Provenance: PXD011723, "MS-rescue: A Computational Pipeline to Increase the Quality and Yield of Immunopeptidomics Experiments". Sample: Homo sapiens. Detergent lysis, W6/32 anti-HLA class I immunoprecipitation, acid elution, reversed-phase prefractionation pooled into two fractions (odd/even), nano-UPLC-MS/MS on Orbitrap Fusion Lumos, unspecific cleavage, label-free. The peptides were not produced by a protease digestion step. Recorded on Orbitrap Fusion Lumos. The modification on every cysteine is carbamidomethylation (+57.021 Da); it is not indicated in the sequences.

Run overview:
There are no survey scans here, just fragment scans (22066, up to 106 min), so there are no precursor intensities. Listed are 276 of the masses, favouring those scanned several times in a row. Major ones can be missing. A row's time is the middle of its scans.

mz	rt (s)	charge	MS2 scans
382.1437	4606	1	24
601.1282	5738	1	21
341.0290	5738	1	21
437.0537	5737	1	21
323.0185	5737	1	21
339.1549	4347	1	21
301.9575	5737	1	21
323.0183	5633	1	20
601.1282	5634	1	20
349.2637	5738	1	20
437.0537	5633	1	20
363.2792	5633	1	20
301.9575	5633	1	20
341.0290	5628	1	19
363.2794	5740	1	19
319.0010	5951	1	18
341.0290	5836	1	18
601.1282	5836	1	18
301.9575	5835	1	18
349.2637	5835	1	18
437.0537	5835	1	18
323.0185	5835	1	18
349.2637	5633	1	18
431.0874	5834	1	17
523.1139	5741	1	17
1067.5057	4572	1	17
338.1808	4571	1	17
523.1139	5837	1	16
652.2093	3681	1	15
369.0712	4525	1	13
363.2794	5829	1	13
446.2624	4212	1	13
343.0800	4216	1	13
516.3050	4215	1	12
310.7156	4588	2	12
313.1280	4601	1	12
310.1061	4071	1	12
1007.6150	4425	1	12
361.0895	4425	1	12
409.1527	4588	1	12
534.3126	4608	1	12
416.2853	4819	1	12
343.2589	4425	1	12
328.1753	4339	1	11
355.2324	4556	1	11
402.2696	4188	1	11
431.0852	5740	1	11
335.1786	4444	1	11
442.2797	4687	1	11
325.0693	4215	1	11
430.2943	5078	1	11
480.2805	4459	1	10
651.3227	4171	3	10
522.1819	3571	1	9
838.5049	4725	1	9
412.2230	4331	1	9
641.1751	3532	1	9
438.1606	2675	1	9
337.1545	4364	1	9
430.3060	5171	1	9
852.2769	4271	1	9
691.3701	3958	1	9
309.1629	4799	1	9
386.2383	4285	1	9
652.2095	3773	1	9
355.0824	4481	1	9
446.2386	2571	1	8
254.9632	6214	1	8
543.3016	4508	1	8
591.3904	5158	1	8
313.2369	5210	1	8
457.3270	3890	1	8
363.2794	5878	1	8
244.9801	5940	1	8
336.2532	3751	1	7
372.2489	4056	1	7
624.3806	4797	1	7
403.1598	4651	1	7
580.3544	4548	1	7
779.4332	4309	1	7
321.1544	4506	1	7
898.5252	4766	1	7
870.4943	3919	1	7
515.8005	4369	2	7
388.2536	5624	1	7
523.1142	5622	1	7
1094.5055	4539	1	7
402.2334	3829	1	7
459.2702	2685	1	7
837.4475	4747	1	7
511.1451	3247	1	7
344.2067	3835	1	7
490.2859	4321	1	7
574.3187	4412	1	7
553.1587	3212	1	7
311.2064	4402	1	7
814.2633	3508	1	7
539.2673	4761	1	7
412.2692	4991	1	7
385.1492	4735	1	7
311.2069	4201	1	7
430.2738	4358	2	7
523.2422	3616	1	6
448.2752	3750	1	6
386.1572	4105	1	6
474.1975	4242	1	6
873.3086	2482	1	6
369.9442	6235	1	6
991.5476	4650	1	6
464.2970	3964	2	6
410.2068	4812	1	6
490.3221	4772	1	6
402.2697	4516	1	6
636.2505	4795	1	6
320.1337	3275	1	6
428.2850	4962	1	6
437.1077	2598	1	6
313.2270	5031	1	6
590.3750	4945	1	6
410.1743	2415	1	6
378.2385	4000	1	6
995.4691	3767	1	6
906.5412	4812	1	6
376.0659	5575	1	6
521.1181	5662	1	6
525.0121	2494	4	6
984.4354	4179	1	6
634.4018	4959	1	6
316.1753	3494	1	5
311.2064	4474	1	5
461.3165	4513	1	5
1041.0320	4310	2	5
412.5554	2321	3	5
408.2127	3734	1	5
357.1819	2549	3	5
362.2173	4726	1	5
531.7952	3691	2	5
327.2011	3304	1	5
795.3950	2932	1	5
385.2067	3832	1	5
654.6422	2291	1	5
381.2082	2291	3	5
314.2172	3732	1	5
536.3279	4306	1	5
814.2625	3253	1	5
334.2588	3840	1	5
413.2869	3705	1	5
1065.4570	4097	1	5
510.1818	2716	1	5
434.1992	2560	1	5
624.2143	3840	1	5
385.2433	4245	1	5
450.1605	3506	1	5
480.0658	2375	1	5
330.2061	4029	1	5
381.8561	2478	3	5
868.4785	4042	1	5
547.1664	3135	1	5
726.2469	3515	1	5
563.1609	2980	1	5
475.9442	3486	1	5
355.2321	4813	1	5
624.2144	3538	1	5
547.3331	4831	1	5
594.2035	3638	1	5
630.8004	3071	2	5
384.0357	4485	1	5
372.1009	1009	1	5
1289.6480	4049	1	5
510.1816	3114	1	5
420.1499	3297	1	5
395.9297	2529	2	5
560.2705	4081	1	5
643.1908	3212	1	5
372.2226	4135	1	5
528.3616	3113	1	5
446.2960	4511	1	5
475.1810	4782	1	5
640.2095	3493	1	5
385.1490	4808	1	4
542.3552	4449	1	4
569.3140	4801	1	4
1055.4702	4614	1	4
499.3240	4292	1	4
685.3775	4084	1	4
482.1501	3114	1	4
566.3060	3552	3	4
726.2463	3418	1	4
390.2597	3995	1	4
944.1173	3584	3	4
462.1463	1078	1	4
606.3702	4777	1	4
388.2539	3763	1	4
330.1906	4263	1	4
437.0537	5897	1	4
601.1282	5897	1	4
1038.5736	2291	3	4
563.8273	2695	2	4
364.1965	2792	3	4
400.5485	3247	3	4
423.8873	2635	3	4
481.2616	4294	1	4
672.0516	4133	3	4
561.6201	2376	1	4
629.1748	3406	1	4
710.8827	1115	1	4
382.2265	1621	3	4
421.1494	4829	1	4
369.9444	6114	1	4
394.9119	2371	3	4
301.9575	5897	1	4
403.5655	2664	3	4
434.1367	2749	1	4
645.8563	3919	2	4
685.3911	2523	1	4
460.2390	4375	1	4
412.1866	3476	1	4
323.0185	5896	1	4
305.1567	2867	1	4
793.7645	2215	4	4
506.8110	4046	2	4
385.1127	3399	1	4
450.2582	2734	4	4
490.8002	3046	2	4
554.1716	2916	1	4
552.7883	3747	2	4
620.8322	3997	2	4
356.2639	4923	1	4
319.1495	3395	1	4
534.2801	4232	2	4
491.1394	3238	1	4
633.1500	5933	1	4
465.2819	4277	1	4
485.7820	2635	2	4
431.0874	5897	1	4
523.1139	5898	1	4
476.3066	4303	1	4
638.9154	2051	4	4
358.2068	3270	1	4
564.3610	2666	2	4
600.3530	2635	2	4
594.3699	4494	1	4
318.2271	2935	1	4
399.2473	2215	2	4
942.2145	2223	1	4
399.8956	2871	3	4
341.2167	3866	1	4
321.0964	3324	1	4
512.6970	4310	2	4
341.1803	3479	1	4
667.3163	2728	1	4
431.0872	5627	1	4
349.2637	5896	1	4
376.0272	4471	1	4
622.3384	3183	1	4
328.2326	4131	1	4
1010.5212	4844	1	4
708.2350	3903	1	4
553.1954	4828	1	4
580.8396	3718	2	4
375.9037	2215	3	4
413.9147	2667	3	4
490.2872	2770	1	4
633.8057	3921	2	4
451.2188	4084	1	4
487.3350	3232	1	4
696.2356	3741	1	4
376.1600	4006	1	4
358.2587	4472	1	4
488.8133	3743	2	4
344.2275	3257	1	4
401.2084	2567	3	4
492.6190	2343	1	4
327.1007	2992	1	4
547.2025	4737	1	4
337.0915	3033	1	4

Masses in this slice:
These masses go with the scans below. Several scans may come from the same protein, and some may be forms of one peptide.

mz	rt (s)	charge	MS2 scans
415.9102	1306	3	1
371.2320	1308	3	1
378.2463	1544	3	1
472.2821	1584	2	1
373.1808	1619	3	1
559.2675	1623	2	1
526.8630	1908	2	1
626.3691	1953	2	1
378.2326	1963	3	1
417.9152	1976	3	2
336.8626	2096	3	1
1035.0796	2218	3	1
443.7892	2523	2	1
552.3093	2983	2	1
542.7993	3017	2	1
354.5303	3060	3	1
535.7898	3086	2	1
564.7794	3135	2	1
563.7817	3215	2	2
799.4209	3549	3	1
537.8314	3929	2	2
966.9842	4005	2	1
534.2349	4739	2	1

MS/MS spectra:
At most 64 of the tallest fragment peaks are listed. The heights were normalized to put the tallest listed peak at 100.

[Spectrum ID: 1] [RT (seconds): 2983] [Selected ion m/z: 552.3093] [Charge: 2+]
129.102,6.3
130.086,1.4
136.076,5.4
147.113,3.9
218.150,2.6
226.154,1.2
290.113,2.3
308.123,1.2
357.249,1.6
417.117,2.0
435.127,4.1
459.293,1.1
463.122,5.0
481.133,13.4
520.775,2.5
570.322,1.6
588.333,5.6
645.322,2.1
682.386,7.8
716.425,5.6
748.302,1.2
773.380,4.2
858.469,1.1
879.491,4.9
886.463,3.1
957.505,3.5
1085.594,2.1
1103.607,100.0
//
Labelled peaks: y1 +K = 147.113 | y2 +A = 218.150 | y4 +QL = 459.293 | y5 +E = 588.333 | y6 +K = 716.425 | y7 +Y = 879.491 | b5 = 645.322 | b6 +Q = 773.380 | b7 +L = 886.463 | b8 +A = 957.505 | y1-H2O = 129.102 | y1-NH3 = 130.086 | y5-H2O = 570.322 | a7 = 858.469 | prec = 1103.607 | immonium Y = 136.076
Assignment: [Gln->pyro-Glu]-QLYKEQLAK (99%)
From: Myosin-9 (MYH9, P35579)

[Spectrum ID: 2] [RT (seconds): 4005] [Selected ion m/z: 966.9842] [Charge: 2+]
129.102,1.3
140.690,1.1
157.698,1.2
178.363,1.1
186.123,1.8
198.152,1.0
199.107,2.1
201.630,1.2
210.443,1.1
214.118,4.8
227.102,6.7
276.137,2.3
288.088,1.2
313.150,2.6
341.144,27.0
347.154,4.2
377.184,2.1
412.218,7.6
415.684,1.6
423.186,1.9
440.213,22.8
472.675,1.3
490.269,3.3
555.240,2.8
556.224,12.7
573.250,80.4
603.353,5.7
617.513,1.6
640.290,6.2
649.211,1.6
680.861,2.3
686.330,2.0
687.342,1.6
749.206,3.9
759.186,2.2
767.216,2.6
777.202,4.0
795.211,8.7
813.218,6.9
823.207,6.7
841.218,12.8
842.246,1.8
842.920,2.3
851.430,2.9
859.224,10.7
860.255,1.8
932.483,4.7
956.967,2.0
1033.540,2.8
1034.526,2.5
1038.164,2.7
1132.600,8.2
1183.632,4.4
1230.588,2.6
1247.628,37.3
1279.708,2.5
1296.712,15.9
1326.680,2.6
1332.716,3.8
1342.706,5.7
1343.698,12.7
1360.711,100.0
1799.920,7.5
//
Labelled peaks: y3 +NVD = 347.154 | y5 +PE = 573.250 | y6 +I = 686.330 | b2 +M[Oxidation]K = 276.137 | b3 +T = 377.184 | b4 +I = 490.269 | b5 +L = 603.353 | b8 +SNQ = 932.483 | b9 +T = 1033.540 | b10 +V = 1132.600 | b11 +D = 1247.628 | b12 +I = 1360.711 | b12++ = 680.861 | b16 = 1799.920 | y5-H2O = 555.240 | y5-NH3 = 556.224 | b11-CH4SO = 1183.632 | b11-NH3 = 1230.588 | b12-CH4SO = 1296.712 | b12-H2O = 1342.706 | b12-NH3 = 1343.698 | a12 = 1332.716 | internal NV-CO = 186.123 | internal PE-CO = 199.107 | internal NV = 214.118 | internal PE = 227.102 | internal PEN = 341.144 | internal PENV = 440.213
Assignment: M[Oxidation]KTILSNQTVDIPENVD (99%)
From: Large ribosomal subunit protein uL6 (RPL9, P32969)

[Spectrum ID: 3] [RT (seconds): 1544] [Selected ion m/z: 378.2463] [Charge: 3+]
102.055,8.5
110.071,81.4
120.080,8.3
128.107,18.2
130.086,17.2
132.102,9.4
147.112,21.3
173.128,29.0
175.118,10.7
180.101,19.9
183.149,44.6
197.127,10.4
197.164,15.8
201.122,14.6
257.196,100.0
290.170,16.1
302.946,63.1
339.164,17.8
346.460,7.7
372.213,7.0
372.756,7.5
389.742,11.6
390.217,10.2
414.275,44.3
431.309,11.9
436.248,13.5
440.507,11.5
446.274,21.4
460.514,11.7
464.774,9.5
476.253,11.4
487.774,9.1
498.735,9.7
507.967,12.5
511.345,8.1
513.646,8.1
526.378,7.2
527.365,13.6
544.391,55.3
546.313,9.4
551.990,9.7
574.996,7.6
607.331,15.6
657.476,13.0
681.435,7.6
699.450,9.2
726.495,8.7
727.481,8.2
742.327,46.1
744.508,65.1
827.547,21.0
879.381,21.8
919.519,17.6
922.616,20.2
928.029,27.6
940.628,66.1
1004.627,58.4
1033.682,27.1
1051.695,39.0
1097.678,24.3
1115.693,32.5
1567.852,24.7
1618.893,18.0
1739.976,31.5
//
Labelled peaks: y1 +K = 147.112 | y3 +RK = 431.309 | y4 +L = 544.391 | y5 +I = 657.476 | y6 +S = 744.508 | y6++ = 372.756 | y7++ +M[Oxidation] = 446.274 | y8 +L = 1004.627 | b4 = 476.253 | y1-NH3 = 130.086 | y2-H2O = 257.196 | y4-H2O = 526.378 | y4-NH3 = 527.365 | y6-H2O = 726.495 | y6-NH3 = 727.481 | y7-CH4SO = 827.547 | y7-CH4SO++ = 414.275 | y8-CH4SO = 940.628 | b8-CH4SO = 922.616
Assignment: KLM[Oxidation]SILRKK (99%)
From: PiggyBac transposable element-derived protein 2 (PGBD2, Q6P3X8)

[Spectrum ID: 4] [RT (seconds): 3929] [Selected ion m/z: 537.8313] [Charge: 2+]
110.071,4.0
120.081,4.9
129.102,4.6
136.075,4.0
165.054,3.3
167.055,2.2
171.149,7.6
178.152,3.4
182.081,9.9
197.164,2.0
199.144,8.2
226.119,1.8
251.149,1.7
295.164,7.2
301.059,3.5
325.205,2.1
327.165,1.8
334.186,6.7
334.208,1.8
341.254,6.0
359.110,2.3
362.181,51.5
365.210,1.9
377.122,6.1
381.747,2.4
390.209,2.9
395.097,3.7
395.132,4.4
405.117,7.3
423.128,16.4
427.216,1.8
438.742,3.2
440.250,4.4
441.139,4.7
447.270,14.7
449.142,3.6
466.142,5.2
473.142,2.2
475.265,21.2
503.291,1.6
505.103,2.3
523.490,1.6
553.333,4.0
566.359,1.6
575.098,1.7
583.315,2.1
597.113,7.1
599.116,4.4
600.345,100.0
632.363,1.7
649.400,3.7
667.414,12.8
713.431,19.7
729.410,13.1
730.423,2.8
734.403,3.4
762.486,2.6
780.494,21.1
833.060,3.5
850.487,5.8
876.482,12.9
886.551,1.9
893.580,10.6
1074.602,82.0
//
Labelled peaks: y1 +Y = 182.081 | y2 +L = 295.164 | y6 = 734.403 | b3 +KVL = 341.254 | b5 +PQ = 566.359 | b6 +T = 667.414 | b6++ = 334.208 | b7 +I = 780.494 | b8 +L = 893.580 | b6-H2O = 649.400 | b6-H2O++ = 325.205 | b7-H2O = 762.486 | b7-H2O++ = 381.747 | immonium Y = 136.075
Assignment: KVLPQTILY (99%)
From: E3 ubiquitin-protein ligase RNF216 (RNF216, Q9NWF9)

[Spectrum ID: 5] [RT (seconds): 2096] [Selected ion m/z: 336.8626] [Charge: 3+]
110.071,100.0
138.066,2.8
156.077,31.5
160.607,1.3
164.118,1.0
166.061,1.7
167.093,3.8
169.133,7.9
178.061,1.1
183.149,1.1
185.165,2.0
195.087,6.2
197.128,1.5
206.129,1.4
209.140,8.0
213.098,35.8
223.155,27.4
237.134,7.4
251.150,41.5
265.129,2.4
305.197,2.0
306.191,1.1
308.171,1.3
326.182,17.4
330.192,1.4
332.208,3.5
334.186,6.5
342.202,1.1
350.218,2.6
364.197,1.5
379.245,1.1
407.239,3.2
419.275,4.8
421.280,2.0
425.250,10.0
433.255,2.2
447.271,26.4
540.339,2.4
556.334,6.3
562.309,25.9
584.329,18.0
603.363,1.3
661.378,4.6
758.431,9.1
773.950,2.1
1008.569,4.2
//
Labelled peaks: y1 +H = 156.077 | y2 +G = 213.098 | y3 +I = 326.182 | y4 +V = 425.250 | y5 +H = 562.309 | y6 +V = 661.378 | y7 +P = 758.431 | b2 +HL = 251.150 | b4 +PV = 447.271 | b5 +H = 584.329 | b6++ +V = 342.202 | y1-H2O = 138.066 | y2-H2O = 195.087 | y3-H2O = 308.171 | y4-H2O = 407.239 | b3-H2O = 330.192 | a2 = 223.155 | a4 = 419.275 | a5 = 556.334 | prec = 1008.569 | internal PV-CO = 169.133 | internal PV = 197.128 | internal VH-CO = 209.140 | internal VH = 237.134 | internal PVH = 334.186 | internal HVI = 350.218 | internal PVHV = 433.255 | internal PVHVIG = 603.363 | immonium H = 110.071
Assignment: HLPVHVIGH (99%)
From: Rotatin (RTTN, Q86VV8)

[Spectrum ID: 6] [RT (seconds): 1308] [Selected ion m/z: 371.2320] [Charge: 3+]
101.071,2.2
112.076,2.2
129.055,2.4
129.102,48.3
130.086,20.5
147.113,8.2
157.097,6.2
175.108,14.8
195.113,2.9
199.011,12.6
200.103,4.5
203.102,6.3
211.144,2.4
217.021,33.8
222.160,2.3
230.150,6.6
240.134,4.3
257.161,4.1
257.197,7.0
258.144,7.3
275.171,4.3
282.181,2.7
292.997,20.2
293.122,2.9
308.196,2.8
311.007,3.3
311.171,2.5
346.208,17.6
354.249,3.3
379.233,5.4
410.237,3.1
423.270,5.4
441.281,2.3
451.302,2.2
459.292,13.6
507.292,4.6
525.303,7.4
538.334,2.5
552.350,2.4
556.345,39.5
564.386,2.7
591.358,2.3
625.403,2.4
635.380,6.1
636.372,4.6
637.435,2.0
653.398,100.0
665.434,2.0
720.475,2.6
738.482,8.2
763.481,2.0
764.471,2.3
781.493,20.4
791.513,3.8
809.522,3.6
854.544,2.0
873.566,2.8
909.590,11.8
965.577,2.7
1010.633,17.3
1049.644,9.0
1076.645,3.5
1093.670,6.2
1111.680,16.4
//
Labelled peaks: y1 +K = 147.113 | y2 +Q = 275.171 | y3 +A = 346.208 | y7 = 781.493 | y8 +K = 909.590 | y9 +T = 1010.633 | b2 +TT = 203.102 | b4 +KK = 459.292 | b4++ = 230.150 | b5 +P = 556.345 | b6 +P = 653.398 | b9 +LAQ = 965.577 | y1-H2O = 129.102 | y1-NH3 = 130.086 | y2-H2O = 257.161 | y2-NH3 = 258.144 | y7-NH3 = 764.471 | b3-H2O++ = 157.097 | b4-H2O = 441.281 | b5-H2O = 538.334 | b6-NH3 = 636.372 | a2 = 175.108 | a6 = 625.403 | prec = 1111.680 | internal PP = 195.113 | internal AQ = 200.103 | internal PL = 211.144 | internal KK = 257.197 | internal PLA = 282.181 | internal PPL = 308.196 | internal KKP = 354.249 | internal PPLA = 379.233 | internal PLAQ = 410.237 | internal KKPP = 451.302 | internal PPLAQ = 507.292 | immonium Q = 101.071
Assignment: TTKKPPLAQK (99%)
From: Huntingtin-interacting protein 1-related protein (HIP1R, O75146)

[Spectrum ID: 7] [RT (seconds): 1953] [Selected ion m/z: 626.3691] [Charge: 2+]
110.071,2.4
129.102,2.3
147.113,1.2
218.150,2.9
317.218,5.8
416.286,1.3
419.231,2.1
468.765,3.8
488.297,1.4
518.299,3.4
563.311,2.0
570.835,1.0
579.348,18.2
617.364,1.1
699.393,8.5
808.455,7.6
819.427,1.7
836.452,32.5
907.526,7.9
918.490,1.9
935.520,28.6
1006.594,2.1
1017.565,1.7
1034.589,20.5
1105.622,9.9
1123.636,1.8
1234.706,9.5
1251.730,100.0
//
Labelled peaks: y1 +K = 147.113 | y2 +A = 218.150 | y3 +V = 317.218 | y4 +V = 416.286 | b4 = 488.297 | b6 +PN = 699.393 | b7 +H = 836.452 | b8 +V = 935.520 | b9 +V = 1034.589 | b10 +A = 1105.622 | y1-H2O = 129.102 | b7-NH3 = 819.427 | b8-NH3 = 918.490 | b9-NH3 = 1017.565 | a7 = 808.455 | a8 = 907.526 | a9 = 1006.594 | prec-H2O++ = 617.364 | prec = 1251.730 | immonium H = 110.071
Assignment: RIFAPNHVVAK (99%)
From: Large ribosomal subunit protein eL20 (RPL18A, Q02543)

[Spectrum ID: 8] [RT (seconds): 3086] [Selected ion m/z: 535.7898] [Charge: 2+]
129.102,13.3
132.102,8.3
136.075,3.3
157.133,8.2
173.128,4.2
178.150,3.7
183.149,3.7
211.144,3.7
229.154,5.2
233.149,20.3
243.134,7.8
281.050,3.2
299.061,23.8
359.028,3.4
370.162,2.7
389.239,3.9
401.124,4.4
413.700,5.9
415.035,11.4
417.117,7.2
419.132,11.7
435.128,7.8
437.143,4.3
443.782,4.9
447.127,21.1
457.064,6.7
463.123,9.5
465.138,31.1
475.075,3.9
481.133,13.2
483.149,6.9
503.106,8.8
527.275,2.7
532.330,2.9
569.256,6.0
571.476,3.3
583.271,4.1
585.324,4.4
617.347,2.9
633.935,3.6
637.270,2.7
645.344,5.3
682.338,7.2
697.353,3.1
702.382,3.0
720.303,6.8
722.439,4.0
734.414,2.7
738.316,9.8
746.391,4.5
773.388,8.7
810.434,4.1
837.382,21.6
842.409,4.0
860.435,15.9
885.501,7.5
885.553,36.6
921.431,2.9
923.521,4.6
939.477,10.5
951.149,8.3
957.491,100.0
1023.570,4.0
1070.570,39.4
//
Labelled peaks: y1 +L = 132.102 | y3 +KE = 389.239 | y5 +EV = 617.347 | y6 +E = 746.391 | y7 +N = 860.435 | y8 +P = 957.491 | b2 +LP = 211.144 | b5 +NEE = 583.271 | b6 +V = 682.338 | b7 +K = 810.434 | b8 +E = 939.477 | y2-H2O = 243.134 | a2 = 183.149 | prec-NH3++ = 527.275 | prec = 1070.570 | internal PNEEV = 569.256 | internal PNEEVK = 697.353
Assignment: LPNEEVKEL (99%)
From: Synaptojanin-1 (SYNJ1, O43426)

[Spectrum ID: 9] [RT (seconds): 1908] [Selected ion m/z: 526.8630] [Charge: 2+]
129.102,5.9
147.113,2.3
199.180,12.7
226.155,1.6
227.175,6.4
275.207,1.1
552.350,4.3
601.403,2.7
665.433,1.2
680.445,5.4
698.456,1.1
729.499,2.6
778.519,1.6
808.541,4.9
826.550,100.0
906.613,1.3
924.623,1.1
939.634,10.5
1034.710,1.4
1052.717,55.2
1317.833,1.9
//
Labelled peaks: y1 +K = 147.113 | y2 +K = 275.207 | y5 +NVL = 601.403 | y6 +K = 729.499 | y7 +P = 826.550 | y8 +L = 939.634 | b2 +IL = 227.175 | b6 = 665.433 | b7 +L = 778.519 | b8 +K = 906.613 | y1-H2O = 129.102 | a2 = 199.180 | prec = 1052.717 | internal PK = 226.155 | internal PKNVL = 552.350 | internal PKNVLK = 680.445
Assignment: ILPKNVLKK (99%)
From: Pre-mRNA-processing-splicing factor 8 (PRPF8, Q6P2Q9)

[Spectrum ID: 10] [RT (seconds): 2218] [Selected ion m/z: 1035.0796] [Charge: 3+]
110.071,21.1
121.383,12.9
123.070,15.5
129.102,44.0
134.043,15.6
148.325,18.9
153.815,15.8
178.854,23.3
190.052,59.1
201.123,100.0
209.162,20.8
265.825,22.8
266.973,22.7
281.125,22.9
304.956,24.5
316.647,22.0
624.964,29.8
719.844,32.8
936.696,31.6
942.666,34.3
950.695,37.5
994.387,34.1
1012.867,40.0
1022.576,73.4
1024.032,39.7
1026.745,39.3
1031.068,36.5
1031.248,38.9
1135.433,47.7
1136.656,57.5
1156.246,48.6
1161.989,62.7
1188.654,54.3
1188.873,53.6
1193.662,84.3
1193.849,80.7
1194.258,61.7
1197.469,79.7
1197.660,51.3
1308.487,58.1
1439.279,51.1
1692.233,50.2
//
Labelled peaks: none made
Assignment: none found

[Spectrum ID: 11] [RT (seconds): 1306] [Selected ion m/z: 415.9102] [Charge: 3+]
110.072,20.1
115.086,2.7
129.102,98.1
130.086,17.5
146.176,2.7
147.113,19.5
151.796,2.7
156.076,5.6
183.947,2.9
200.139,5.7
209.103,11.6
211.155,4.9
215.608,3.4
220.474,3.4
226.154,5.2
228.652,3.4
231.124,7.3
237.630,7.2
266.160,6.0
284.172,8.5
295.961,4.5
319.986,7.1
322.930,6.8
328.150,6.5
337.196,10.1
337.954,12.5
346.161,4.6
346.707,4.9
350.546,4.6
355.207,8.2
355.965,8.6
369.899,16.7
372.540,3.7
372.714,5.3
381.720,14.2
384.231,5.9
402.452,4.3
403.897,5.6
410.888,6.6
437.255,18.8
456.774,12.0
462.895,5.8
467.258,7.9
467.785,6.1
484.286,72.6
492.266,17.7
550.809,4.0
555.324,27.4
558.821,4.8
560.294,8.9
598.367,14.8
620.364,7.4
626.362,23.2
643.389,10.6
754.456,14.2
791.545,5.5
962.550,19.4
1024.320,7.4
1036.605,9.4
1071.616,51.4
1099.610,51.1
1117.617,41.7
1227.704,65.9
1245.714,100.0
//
Labelled peaks: y1 +K = 147.113 | y2 +H = 284.172 | y3 +A = 355.207 | y4 +H = 492.266 | y5 +K = 620.364 | y7++ +AA = 381.720 | b4 = 484.286 | b5 +A = 555.324 | b6 +A = 626.362 | b7 +K = 754.456 | b9 +HA = 962.550 | b10 +H = 1099.610 | y1-H2O = 129.102 | y1-NH3 = 130.086 | y2-H2O = 266.160 | y3-H2O = 337.196 | b4-NH3 = 467.258 | b8-H2O++ = 437.255 | a6 = 598.367 | a10 = 1071.616 | prec = 1245.714 | internal AK = 200.139 | internal HA = 209.103 | internal HAH = 346.161 | immonium H = 110.072
Assignment: RVIDAAKHAHK (99%)
From: STING ER exit protein (STEEP1, Q9H5V9)

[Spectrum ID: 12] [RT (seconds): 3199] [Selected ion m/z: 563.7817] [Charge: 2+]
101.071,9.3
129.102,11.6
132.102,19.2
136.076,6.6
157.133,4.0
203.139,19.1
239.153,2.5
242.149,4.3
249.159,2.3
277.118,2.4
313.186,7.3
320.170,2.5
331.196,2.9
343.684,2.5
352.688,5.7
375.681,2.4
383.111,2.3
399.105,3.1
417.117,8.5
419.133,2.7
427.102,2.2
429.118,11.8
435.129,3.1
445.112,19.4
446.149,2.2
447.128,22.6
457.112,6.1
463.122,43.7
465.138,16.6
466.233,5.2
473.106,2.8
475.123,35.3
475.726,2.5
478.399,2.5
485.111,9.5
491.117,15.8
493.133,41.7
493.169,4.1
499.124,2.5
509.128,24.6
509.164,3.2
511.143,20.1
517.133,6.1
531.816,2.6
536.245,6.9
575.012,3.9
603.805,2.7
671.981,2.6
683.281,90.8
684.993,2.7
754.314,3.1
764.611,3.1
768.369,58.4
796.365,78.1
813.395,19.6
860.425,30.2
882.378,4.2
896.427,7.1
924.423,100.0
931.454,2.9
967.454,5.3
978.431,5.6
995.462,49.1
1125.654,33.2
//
Labelled peaks: y1 +L = 132.102 | y2 +A = 203.139 | y3 +Q = 331.196 | b2 +YR = 320.170 | b4 +TD = 536.245 | b5 +M[Oxidation] = 683.281 | b6 +I = 796.365 | b7 +Q = 924.423 | b8 +A = 995.462 | y3-H2O = 313.186 | b7-CH4SO = 860.425 | b8-NH3 = 978.431 | a6 = 768.369 | a7 = 896.427 | internal IQ = 242.149 | immonium Q = 101.071 | immonium Y = 136.076
Assignment: YRTDM[Oxidation]IQAL (99%)
From: Pre-mRNA-processing-splicing factor 8 (PRPF8, Q6P2Q9)

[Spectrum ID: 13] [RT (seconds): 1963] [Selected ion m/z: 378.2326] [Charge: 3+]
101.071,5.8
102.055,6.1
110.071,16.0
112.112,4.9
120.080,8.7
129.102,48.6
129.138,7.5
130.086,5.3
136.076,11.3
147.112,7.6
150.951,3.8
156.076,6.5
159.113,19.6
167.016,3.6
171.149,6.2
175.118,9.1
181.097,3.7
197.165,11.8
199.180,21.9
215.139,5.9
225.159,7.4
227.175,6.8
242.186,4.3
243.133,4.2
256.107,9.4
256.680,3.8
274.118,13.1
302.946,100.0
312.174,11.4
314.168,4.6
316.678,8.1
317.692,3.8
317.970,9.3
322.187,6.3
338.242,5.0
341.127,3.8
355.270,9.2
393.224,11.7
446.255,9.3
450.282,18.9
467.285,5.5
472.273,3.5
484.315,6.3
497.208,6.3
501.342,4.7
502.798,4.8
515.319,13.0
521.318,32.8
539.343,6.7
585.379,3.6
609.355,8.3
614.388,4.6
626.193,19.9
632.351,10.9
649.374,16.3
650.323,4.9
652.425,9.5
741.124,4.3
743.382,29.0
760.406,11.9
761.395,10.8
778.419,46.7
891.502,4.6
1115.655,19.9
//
Labelled peaks: y1 +K = 147.112 | y3 +FR = 450.282 | y4 +A = 521.318 | y5 +Q = 649.374 | y6 +E = 778.419 | y7 +I = 891.502 | y7++ = 446.255 | y8++ +L = 502.798 | b2 +KL = 242.186 | b3 +I = 355.270 | b4 +E = 484.315 | y1-H2O = 129.102 | y1-NH3 = 130.086 | y5-NH3 = 632.351 | y5-NH3++ = 316.678 | y6-H2O = 760.406 | y6-NH3 = 761.395 | b2-NH3 = 225.159 | b3-NH3 = 338.242 | b4-NH3 = 467.285 | immonium Q = 101.071 | immonium E = 102.055 | immonium F = 120.080
Assignment: KLIEQAFRK (99%)
From: Forkhead box protein K2 (FOXK2, Q01167)

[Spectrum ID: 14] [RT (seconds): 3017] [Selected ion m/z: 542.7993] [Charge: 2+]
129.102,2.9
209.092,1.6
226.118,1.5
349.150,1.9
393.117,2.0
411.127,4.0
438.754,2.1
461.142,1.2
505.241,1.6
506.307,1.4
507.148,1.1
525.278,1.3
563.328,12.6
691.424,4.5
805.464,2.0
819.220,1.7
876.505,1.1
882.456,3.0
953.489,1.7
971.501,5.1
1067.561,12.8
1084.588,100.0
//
Labelled peaks: y4 = 506.307 | y5 +G = 563.328 | y6 +K = 691.424 | y7 +N = 805.464 | y8 +A = 876.505 | y8++ = 438.754 | b2 +[Gln->pyro-Glu]-QP = 209.092 | b8 = 882.456 | b9 +A = 953.489 | b5-NH3 = 505.241 | prec = 1084.588
Assignment: [Gln->pyro-Glu]-QPANKGFRAL (99%)
From: Probable ATP-dependent RNA helicase DDX52 (DDX52, Q9Y2R4)

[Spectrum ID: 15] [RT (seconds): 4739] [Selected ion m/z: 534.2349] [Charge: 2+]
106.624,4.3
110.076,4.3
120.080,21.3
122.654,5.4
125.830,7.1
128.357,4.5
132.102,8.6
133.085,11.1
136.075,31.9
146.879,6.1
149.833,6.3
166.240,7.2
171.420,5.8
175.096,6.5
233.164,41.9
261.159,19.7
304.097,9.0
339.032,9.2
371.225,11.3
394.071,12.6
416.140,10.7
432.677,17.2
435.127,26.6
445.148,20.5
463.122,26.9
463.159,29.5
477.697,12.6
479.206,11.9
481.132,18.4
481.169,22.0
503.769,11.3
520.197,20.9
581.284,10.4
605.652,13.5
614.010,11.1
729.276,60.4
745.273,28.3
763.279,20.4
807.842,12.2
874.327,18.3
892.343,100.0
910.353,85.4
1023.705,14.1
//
Labelled peaks: none made
Assignment: no confident match

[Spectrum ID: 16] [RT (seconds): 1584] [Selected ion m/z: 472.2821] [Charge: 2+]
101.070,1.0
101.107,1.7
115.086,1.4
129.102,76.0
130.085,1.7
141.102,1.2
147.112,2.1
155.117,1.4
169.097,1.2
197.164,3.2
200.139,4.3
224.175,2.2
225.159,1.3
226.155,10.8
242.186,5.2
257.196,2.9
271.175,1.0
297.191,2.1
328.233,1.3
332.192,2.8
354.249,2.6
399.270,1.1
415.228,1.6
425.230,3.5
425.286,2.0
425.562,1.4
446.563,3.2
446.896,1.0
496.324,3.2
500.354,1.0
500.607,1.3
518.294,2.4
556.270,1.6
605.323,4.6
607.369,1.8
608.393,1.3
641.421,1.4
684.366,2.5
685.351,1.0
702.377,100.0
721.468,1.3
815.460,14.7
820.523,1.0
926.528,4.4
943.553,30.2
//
Labelled peaks: y1 +K = 147.112 | y3 +GQ = 332.192 | y5 +SV = 518.294 | y6 +S = 605.323 | y7 +P = 702.377 | y8 +L = 815.460 | b2 +KL = 242.186 | y1-H2O = 129.102 | y1-NH3 = 130.085 | y7-H2O = 684.366 | y7-NH3 = 685.351 | b2-H2O = 224.175 | b2-NH3 = 225.159 | a1 = 101.107 | prec = 943.553 | internal PSSVGQ = 556.270 | immonium Q = 101.070
Assignment: KLPSSVGQK (99%)
From: DNA methyltransferase 1-associated protein 1 (DMAP1, Q9NPF5)

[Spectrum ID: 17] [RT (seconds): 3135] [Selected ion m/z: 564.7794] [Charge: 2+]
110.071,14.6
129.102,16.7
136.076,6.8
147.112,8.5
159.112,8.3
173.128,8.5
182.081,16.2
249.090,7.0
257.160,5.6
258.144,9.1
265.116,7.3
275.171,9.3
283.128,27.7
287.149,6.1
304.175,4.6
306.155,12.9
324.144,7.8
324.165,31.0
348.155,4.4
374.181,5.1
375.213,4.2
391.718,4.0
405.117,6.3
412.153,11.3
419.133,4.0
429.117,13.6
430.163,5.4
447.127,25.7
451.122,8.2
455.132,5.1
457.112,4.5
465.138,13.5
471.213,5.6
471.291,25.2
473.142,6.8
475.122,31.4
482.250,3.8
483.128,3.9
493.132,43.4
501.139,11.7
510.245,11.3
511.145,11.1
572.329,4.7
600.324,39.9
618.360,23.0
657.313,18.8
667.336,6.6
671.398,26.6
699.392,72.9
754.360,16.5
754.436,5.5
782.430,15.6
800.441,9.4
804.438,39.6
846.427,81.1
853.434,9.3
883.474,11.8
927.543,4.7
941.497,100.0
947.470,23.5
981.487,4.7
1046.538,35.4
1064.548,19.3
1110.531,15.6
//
Labelled peaks: y1 +Y = 182.081 | y2 +T = 283.128 | y3 +M[Oxidation] = 430.163 | y8 = 981.487 | b2 +FR = 304.175 | b3 +A = 375.213 | b5 +PQ = 600.324 | b6 +V = 699.392 | b7 +M[Oxidation] = 846.427 | b8 +T = 947.470 | y2-H2O = 265.116 | y3-H2O = 412.153 | b2-NH3 = 287.149 | b7-CH4SO = 782.430 | b8-CH4SO = 883.474 | a5 = 572.329 | a6 = 671.398 | internal VM[Oxidation]T = 348.155 | immonium Y = 136.076
Assignment: FRAPQVM[Oxidation]TY (99%)
From: Cilia- and flagella-associated protein 263 (CFAP263, Q9H0I3)
Probable second peptide in the scan: SVHWFPVQK, charge 2, m/z 564.30; its peaks: y1 = 147.112 | y2 = 275.171 | b3 = 324.165 | y4 = 471.291 | b4 = 510.245 | y5 = 618.360 | b5 = 657.313 | b6 = 754.360 | y6 = 804.438 | b7 = 853.434 | y7 = 941.497

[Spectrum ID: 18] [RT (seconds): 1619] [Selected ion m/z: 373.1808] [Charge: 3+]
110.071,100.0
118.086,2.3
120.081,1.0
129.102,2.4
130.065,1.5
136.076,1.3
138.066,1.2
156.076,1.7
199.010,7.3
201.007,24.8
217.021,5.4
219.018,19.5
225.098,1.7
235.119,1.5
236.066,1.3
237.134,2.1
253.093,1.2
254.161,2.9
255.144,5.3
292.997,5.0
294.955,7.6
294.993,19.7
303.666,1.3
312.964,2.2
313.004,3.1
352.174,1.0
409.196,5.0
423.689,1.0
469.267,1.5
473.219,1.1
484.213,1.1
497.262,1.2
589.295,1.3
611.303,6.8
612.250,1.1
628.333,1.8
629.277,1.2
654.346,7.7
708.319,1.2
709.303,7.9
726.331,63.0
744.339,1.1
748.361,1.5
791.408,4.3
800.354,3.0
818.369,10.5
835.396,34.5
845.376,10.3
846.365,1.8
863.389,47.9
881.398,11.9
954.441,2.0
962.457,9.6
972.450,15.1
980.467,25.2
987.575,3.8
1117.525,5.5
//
Labelled peaks: y1 +H = 156.076 | y2 +V = 255.144 | b2 +PR = 254.161 | b4 +GW = 497.262 | b5 +N = 611.303 | b6 +D = 726.331 | b7 +H = 863.389 | b8 +V = 962.457 | y1-H2O = 138.066 | b2-NH3 = 237.134 | b6-H2O = 708.319 | b6-NH3 = 709.303 | b7-H2O = 845.376 | b7-NH3 = 846.365 | b7-NH3++ = 423.689 | b8-NH3++ = 473.219 | a4 = 469.267 | a7 = 835.396 | prec = 1117.525 | internal DH-CO = 225.098 | internal DH = 253.093 | immonium H = 110.071
Assignment: PRGWNDHVH (80%); alternatively HPRGWNDHV (10%)
Another sequence also explains some of the peaks.

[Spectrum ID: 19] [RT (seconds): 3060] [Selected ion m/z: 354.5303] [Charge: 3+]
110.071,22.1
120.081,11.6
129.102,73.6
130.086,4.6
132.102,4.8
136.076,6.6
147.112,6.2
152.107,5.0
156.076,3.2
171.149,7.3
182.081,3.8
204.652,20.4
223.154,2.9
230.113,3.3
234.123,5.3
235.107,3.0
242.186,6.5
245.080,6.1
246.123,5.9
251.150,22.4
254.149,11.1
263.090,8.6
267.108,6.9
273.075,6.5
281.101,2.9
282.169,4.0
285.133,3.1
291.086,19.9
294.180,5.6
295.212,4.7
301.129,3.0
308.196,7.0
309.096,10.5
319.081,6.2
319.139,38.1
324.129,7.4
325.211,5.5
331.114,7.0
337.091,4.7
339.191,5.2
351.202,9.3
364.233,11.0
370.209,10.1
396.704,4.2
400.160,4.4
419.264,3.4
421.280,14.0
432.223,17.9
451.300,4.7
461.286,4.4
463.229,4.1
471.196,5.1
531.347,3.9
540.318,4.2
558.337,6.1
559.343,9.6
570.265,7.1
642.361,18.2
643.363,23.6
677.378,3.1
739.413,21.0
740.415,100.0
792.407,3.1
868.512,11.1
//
Labelled peaks: y1 +K = 147.112 | y2 +F = 294.180 | y4 +FV = 540.318 | y5 +H = 677.378 | y5++ = 339.191 | y6 +D = 792.407 | y6++ = 396.704 | y7++ +A = 432.223 | y1-H2O = 129.102 | y1-NH3 = 130.086 | a2 = 171.149 | a3 = 242.186 | immonium H = 110.071 | immonium F = 120.081
Assignment: VVADHFVFK (90%)
From: DGAT1/2-independent enzyme synthesizing storage lipids (TMEM68, Q96MH6)

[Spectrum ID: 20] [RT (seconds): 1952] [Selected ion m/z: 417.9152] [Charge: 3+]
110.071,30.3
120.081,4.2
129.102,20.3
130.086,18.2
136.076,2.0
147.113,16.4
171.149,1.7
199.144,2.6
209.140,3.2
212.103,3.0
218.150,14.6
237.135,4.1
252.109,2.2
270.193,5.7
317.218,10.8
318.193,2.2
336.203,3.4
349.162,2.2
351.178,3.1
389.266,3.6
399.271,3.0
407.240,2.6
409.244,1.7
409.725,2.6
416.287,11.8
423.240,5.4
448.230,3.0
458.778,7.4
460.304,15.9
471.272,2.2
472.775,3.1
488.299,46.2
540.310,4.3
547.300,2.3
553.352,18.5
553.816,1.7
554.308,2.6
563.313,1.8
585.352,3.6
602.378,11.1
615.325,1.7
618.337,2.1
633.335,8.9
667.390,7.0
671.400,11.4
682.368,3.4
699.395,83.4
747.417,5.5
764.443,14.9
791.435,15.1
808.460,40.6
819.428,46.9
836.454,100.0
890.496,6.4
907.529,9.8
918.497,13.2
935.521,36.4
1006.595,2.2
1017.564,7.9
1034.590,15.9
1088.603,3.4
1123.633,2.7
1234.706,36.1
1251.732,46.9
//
Same neutral mass as scan 7, at another charge and at about the same time. The peaks in common include that scan's b6, b7, b8, b9, y1, y2, y3 and y4.
Labelled peaks: y1 +K = 147.113 | y2 +A = 218.150 | y3 +V = 317.218 | y4 +V = 416.287 | y5 +H = 553.352 | y6 +N = 667.390 | y7 +P = 764.443 | b2 +RI = 270.193 | b4 +FA = 488.299 | b5 +P = 585.352 | b6 +N = 699.395 | b7 +H = 836.454 | b8 +V = 935.521 | b9 +V = 1034.590 | y1-H2O = 129.102 | y1-NH3 = 130.086 | y7-NH3 = 747.417 | b4-NH3 = 471.272 | b6-NH3 = 682.368 | b7-NH3 = 819.428 | b7-H2O++ = 409.725 | b8-NH3 = 918.497 | b9-NH3 = 1017.564 | b10-NH3 = 1088.603 | a3 = 389.266 | a4 = 460.304 | a6 = 671.400 | a7 = 808.460 | a8 = 907.529 | a9 = 1006.595 | prec = 1251.732 | internal VV-CO = 171.149 | internal VV = 199.144 | internal HV-CO = 209.140 | internal PN = 212.103 | internal HV = 237.135 | internal NH = 252.109 | internal HVV = 336.203 | internal PNH = 349.162 | internal NHV = 351.178 | internal HVVA = 407.240 | internal PNHV = 448.230 | internal PNHVV = 547.300 | internal PNHVVA = 618.337 | immonium H = 110.071 | immonium F = 120.081
Assignment: RIFAPNHVVAK (99%)
From: Large ribosomal subunit protein eL20 (RPL18A, Q02543)

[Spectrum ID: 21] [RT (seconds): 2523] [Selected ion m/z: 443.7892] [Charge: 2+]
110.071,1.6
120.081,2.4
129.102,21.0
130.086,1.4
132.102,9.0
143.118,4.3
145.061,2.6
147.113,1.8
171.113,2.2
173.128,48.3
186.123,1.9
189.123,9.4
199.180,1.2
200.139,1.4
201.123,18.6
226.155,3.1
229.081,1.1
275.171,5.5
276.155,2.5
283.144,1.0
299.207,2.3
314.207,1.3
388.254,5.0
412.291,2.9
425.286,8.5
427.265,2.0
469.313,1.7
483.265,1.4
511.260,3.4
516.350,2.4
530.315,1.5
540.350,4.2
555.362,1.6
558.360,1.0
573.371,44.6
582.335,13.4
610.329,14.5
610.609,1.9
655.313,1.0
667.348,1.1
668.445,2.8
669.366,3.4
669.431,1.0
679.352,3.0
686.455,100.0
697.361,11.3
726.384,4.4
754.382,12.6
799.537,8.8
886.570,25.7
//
Labelled peaks: y1 +K = 147.113 | y3 +GA = 275.171 | y4 +I = 388.254 | y5 +K = 516.350 | y6 +G = 573.371 | y7 +L = 686.455 | y8 +L = 799.537 | b2 +SL = 201.123 | b3 +L = 314.207 | b7 = 669.431 | y1-H2O = 129.102 | y1-NH3 = 130.086 | y2-H2O = 200.139 | a2 = 173.128 | prec = 886.570 | internal LG-CO = 143.118 | internal LG = 171.113 | internal GK = 186.123 | internal LGK = 299.207 | internal LLGK = 412.291
Assignment: SLLGKIGAK (99%)
From: Craniofacial development protein 1 (CFDP1, Q9UEE9)

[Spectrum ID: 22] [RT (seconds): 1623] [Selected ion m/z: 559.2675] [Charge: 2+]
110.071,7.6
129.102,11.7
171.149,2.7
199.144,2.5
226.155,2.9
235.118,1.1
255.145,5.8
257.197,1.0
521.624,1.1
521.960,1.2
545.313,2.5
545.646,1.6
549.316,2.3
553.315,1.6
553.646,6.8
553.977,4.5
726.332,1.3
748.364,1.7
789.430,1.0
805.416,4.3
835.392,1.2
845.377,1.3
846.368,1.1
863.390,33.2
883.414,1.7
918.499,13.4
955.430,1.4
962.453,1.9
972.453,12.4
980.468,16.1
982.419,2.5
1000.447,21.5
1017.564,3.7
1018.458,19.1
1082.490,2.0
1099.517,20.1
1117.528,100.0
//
Labelled peaks: y2 +HV = 255.145 | y7 = 883.414 | y8 +P = 980.468 | b2 +HP = 235.118 | b6 = 748.364 | b7 +D = 863.390 | b8 +H = 1000.447 | y8-H2O = 962.453 | b7-H2O = 845.377 | b7-NH3 = 846.368 | a7 = 835.392 | a8 = 972.453 | prec = 1117.528 | internal PRGWND = 726.332 | immonium H = 110.071
Assignment: HPRGWNDHV (99%)
From: Kelch domain-containing protein 2 (KLHDC2, Q9Y2U9)

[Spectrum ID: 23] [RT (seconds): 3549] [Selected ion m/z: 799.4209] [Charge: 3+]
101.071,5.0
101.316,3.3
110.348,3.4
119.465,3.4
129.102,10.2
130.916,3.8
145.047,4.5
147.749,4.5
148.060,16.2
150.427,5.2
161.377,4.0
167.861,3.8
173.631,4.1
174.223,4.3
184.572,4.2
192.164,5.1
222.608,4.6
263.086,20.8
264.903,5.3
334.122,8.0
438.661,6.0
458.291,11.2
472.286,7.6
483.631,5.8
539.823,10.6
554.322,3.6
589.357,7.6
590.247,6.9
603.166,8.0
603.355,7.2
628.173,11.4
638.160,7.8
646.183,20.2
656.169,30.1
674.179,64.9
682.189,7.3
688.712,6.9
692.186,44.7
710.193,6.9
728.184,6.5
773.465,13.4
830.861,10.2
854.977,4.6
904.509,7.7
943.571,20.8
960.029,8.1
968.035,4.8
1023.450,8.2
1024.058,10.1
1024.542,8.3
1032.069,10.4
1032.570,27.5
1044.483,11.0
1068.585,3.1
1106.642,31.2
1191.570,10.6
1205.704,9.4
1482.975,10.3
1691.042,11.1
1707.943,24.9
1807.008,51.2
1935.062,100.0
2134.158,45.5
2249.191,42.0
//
Labelled peaks: y1 +E = 148.060 | y2 +D = 263.086 | y3 +A = 334.122 | y5 +QQ = 590.247 | b6 = 773.465 | b8 +GI = 943.571 | b8++ = 472.286 | b9 +Y = 1106.642 | b10 +V = 1205.704 | b10++ = 603.355 | b15 = 1707.943 | b16 +V = 1807.008 | b17 +Q = 1935.062 | b17++ = 968.035 | b18++ +Q = 1032.069 | b19 +A = 2134.158 | b20 +D = 2249.191 | immonium Q = 101.071
Assignment: IRKFLDGIYVSEKGTVQQADE (99%)
From: Large ribosomal subunit protein uL6 (RPL9, P32969)

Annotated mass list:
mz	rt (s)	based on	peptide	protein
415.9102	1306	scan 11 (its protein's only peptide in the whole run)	RVIDAAKHAHK	STEEP1 (rests on one peptide)
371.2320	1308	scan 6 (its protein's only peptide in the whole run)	TTKKPPLAQK	HIP1R (rests on one peptide)
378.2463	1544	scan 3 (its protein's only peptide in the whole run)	KLM[Oxidation]SILRKK	PGBD2 (rests on one peptide)
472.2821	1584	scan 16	KLPSSVGQK	DMAP1
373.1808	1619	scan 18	PRGWNDHVH (uncertain)	-
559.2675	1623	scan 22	HPRGWNDHV	KLHDC2
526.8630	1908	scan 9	ILPKNVLKK	PRPF8
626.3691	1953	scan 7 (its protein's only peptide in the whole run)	RIFAPNHVVAK	RPL18A (rests on one peptide)
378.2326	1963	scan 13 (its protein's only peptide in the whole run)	KLIEQAFRK	FOXK2 (rests on one peptide)
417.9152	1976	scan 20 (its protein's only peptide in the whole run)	RIFAPNHVVAK	RPL18A (rests on one peptide)
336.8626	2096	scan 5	HLPVHVIGH	RTTN
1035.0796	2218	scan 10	unknown	-
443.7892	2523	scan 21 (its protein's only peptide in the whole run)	SLLGKIGAK	CFDP1 (rests on one peptide)
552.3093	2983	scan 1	[Gln->pyro-Glu]-QLYKEQLAK	MYH9
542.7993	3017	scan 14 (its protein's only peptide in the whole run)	[Gln->pyro-Glu]-QPANKGFRAL	DDX52 (rests on one peptide)
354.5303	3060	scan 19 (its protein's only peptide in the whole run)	VVADHFVFK	TMEM68 (rests on one peptide)
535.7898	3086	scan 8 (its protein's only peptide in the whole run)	LPNEEVKEL	SYNJ1 (rests on one peptide)
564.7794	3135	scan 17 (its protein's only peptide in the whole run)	FRAPQVM[Oxidation]TY	CFAP263 (rests on one peptide)
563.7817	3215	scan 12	YRTDM[Oxidation]IQAL	PRPF8
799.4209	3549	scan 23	IRKFLDGIYVSEKGTVQQADE	RPL9
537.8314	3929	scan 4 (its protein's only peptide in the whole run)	KVLPQTILY	RNF216 (rests on one peptide)
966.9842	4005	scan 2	M[Oxidation]KTILSNQTVDIPENVD	RPL9
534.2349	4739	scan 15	unknown	-

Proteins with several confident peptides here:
- Scans 2 and 23: 2 peptides of Large ribosomal subunit protein uL6 (RPL9, P32969). These scans cover residues 1-17 and 172-192 of its 192 residues.
- Scans 9 and 12: 2 peptides of Pre-mRNA-processing-splicing factor 8 (PRPF8, Q6P2Q9). These scans cover residues 1470-1478 and 2105-2113 of its 2335 residues.